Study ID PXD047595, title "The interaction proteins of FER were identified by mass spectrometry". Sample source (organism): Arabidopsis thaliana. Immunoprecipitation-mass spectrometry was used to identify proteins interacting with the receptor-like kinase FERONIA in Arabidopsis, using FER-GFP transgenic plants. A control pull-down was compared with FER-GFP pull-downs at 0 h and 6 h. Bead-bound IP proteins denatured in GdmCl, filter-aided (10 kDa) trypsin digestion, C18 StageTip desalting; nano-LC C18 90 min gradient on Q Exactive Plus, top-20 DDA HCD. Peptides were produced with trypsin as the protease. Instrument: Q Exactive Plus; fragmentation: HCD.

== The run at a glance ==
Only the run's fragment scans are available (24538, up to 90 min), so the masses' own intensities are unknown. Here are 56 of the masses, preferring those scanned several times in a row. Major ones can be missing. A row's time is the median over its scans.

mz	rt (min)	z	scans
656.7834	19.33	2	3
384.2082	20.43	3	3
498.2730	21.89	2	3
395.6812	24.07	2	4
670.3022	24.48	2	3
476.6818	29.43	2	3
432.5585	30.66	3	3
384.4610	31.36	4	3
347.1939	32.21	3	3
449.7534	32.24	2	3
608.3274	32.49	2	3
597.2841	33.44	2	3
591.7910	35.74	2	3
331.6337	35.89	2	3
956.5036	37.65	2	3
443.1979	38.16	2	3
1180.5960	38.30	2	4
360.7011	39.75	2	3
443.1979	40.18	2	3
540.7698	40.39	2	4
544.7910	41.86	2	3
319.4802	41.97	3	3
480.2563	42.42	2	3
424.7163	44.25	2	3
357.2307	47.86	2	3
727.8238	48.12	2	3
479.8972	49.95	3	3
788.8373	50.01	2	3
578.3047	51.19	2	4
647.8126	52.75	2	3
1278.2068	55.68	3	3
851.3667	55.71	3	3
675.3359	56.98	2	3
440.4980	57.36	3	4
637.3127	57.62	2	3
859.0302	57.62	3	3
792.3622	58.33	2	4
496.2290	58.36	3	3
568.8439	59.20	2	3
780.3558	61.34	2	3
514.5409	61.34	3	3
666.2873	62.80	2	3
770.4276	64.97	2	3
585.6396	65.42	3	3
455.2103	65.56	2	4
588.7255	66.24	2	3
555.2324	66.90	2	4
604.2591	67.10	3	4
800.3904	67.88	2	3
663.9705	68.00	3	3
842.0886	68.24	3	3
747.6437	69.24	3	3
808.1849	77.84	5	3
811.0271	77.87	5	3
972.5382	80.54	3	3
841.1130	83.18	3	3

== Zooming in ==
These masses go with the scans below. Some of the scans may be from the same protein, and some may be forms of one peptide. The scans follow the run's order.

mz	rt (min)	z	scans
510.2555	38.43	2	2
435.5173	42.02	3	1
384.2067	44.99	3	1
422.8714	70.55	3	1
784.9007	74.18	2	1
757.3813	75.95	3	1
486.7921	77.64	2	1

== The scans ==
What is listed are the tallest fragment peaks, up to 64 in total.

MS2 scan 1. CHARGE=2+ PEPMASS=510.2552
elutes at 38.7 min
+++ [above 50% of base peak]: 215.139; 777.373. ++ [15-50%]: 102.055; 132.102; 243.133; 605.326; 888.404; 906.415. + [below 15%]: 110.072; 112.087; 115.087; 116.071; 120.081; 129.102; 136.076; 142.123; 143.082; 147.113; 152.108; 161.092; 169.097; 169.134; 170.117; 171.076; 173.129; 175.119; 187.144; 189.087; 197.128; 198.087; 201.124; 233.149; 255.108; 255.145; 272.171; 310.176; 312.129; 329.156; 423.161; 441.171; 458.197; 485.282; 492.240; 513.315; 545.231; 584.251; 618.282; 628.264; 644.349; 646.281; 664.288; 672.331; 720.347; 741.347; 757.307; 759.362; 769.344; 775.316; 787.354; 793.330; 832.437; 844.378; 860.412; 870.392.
Peaks accounted for: 777.373 is y7, 215.139 is a2, 906.415 is y8, 243.133 is b2, 888.404 is b8, 102.055 is imm(E), 132.102 is y1, 605.326 is y5, 759.362 is y7-H2O, 860.412 is a8, 870.392 is b8-H2O, 458.197 is internal-EGDR, 233.149 is y2, 161.092 is internal-ST-CO, 329.156 is internal-GDR, 189.087 is internal-ST, 171.076 is internal-ST-H2O, 112.087 is imm(R-NH3), 769.344 is b7-H2O, 720.347 is y6, 787.354 is b7
Best hit: LEGDRESTL 0.99
From: Ribulose bisphosphate carboxylase large chain (rbcL, O03042)

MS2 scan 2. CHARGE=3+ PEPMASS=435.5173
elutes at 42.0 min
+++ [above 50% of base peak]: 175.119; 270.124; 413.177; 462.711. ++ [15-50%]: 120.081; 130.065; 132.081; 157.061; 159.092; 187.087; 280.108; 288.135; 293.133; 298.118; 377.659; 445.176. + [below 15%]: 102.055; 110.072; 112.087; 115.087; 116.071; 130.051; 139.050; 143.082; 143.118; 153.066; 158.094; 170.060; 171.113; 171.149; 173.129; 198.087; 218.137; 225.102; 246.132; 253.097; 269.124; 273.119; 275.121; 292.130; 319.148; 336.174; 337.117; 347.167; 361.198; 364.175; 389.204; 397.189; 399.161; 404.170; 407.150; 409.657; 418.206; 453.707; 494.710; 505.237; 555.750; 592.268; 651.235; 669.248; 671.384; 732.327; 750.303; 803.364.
Peaks accounted for: no assignments
Best hit: unidentified

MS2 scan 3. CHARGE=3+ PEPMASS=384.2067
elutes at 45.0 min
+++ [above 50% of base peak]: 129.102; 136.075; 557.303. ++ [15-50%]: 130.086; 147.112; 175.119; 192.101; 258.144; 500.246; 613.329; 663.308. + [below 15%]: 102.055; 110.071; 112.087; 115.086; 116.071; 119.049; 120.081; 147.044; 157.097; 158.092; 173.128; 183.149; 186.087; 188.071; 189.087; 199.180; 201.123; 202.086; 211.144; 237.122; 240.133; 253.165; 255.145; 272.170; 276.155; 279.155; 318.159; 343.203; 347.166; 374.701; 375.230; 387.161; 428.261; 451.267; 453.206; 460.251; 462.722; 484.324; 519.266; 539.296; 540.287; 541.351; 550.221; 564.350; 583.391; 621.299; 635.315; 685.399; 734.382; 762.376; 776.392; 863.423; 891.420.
Peaks accounted for: 136.075 is imm(Y), 129.102 is y1-H2O, 130.086 is y1-NH3, 500.246 is internal-LRDD, 147.112 is y1, 258.144 is y2-H2O, 613.329 is b5, 102.055 is imm(E), 276.155 is y2, 199.180 is a2, 519.266 is y8++, 387.161 is internal-RDD, 550.221 is internal-RDDY, 776.392 is b6, 112.087 is imm(R-NH3), 318.159 is y5-H2O++, 462.722 is y7++
Best hit: LLRDDYVEK 0.99
From: Ribulose bisphosphate carboxylase large chain (rbcL, O03042)

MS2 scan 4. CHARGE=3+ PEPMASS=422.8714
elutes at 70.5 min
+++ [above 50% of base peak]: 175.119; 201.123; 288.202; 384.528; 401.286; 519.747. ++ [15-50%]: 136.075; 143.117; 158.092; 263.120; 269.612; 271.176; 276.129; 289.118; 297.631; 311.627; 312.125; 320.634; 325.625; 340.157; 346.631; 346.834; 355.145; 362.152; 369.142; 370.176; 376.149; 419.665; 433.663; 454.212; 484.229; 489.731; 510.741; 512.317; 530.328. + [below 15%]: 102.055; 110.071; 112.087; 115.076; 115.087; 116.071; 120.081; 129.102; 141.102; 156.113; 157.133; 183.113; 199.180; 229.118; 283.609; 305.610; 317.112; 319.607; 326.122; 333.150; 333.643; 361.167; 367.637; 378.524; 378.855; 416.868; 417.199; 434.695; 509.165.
Peaks accounted for: 201.123 is a2, 175.119 is y1, 288.202 is y2, 519.747 is y9++, 401.286 is y3, 384.528 is y10+++, 530.328 is y4, 271.176 is y2-NH3, 512.317 is y4-H2O, 510.741 is y9-H2O++, 484.229 is y8++, 158.092 is y1-NH3, 346.834 is y9+++, 229.118 is b2, 417.199 is precursor-NH3+++, 434.695 is y7++, 112.087 is imm(R-NH3), 416.868 is precursor-H2O+++, 102.055 is imm(E)
Best hit: DLAVEGNEIIR, carrying a calcium ion in place of two protons (+37.947 Da) at an undetermined site 0.90
From: Ribulose bisphosphate carboxylase large chain (rbcL, O03042)

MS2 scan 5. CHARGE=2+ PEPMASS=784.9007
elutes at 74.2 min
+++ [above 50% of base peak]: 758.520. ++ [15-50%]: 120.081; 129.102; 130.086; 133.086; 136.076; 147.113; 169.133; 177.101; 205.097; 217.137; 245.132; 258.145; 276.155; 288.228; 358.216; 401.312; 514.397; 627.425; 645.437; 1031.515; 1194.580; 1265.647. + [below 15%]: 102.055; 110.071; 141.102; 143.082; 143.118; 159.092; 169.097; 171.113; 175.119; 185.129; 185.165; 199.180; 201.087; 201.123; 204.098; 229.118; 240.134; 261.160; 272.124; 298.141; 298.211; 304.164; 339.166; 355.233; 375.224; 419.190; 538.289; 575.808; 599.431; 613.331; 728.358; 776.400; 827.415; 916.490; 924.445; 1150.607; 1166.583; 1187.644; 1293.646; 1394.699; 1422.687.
Against scan 3, this peptide measures about 418.19 Da heavier. Shared peaks include that scan's y1 and y2. Shifted by that mass: scan 3's b5 to 1031.515 (b9 here), b6 to 1194.580 (b10 here).
Peaks accounted for: 1031.515 is b9, 129.102 is y1-H2O, 258.145 is y2-H2O, 136.076 is imm(Y), 147.113 is y1, 120.081 is imm(F), 130.086 is y1-NH3, 177.101 is a2, 205.097 is b2, 1194.580 is b10, 1265.647 is y10, 276.155 is y2, 102.055 is imm(E), 1293.646 is b11, 1394.699 is a12, 1422.687 is b12, 538.289 is y4, 575.808 is y9++, 201.123 is internal-DL-CO, 375.224 is y3, 229.118 is internal-DL, 304.164 is b3, 916.490 is b8, 1150.607 is y9, 419.190 is b4, 1166.583 is a10, 924.445 is y7
Best hit: GFVDLLRDDYVEK 0.99
From: Ribulose bisphosphate carboxylase large chain (rbcL, O03042)

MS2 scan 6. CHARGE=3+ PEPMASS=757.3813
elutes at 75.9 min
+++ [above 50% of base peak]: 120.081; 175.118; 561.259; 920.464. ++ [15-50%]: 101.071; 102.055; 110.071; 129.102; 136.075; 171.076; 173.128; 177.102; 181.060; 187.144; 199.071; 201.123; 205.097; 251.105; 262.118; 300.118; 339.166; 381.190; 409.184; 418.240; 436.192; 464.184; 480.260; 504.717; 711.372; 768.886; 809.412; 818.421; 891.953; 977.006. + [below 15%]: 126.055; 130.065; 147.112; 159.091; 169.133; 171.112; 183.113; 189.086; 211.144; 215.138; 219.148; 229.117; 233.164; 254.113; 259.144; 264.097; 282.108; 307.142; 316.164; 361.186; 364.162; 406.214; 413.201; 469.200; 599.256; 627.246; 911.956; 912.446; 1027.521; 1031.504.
Peaks accounted for: 120.081 is imm(F), 920.464 is y15++, 175.118 is y1, 711.372 is y11++, 205.097 is internal-GF, 300.118 is b3-H2O, 136.075 is imm(Y), 201.123 is internal-DL-CO, 187.144 is internal-TL-CO, 177.102 is internal-GF-CO, 818.421 is y13++, 199.071 is b2-H2O, 891.953 is y14++, 809.412 is y6, 102.055 is a1, 768.886 is y12++, 418.240 is y3, 977.006 is y16++, 215.138 is internal-TL, 911.956 is y15-NH3++, 1027.521 is y17++, 413.201 is b4-H2O, 189.086 is a2, 229.117 is internal-DL, 171.112 is internal-LG
Best hit: ESTLGFVDLLRDDYVEKDR 0.99
From: Ribulose bisphosphate carboxylase large chain (rbcL, O03042)

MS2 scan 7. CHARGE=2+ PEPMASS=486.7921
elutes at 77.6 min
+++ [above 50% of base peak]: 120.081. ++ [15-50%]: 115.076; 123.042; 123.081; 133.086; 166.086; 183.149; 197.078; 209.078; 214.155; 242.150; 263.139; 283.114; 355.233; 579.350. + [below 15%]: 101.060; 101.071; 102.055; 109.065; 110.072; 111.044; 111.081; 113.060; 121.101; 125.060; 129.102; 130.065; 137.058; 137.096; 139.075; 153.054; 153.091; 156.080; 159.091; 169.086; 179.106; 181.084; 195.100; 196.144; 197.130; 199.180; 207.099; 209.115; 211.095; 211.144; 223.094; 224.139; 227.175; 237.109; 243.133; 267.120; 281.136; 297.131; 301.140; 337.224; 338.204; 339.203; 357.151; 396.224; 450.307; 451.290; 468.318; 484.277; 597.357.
Peaks accounted for: no assignments
Best hit: not identified

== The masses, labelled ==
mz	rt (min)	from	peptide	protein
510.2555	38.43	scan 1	LEGDRESTL	rbcL
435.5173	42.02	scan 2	unknown	-
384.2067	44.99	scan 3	LLRDDYVEK	rbcL
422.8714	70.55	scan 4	DLAVEGNEIIR, carrying a calcium ion in place of two protons (+37.947 Da) at an undetermined site	rbcL
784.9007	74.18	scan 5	GFVDLLRDDYVEK	rbcL
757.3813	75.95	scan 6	ESTLGFVDLLRDDYVEKDR	rbcL
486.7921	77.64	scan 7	unknown	-

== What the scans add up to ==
- Scans 1, 3, 4, 5 and 6: 5 peptides of Ribulose bisphosphate carboxylase large chain (rbcL, O03042). These scans cover residues 335-358 and 436-446 of its 479 residues.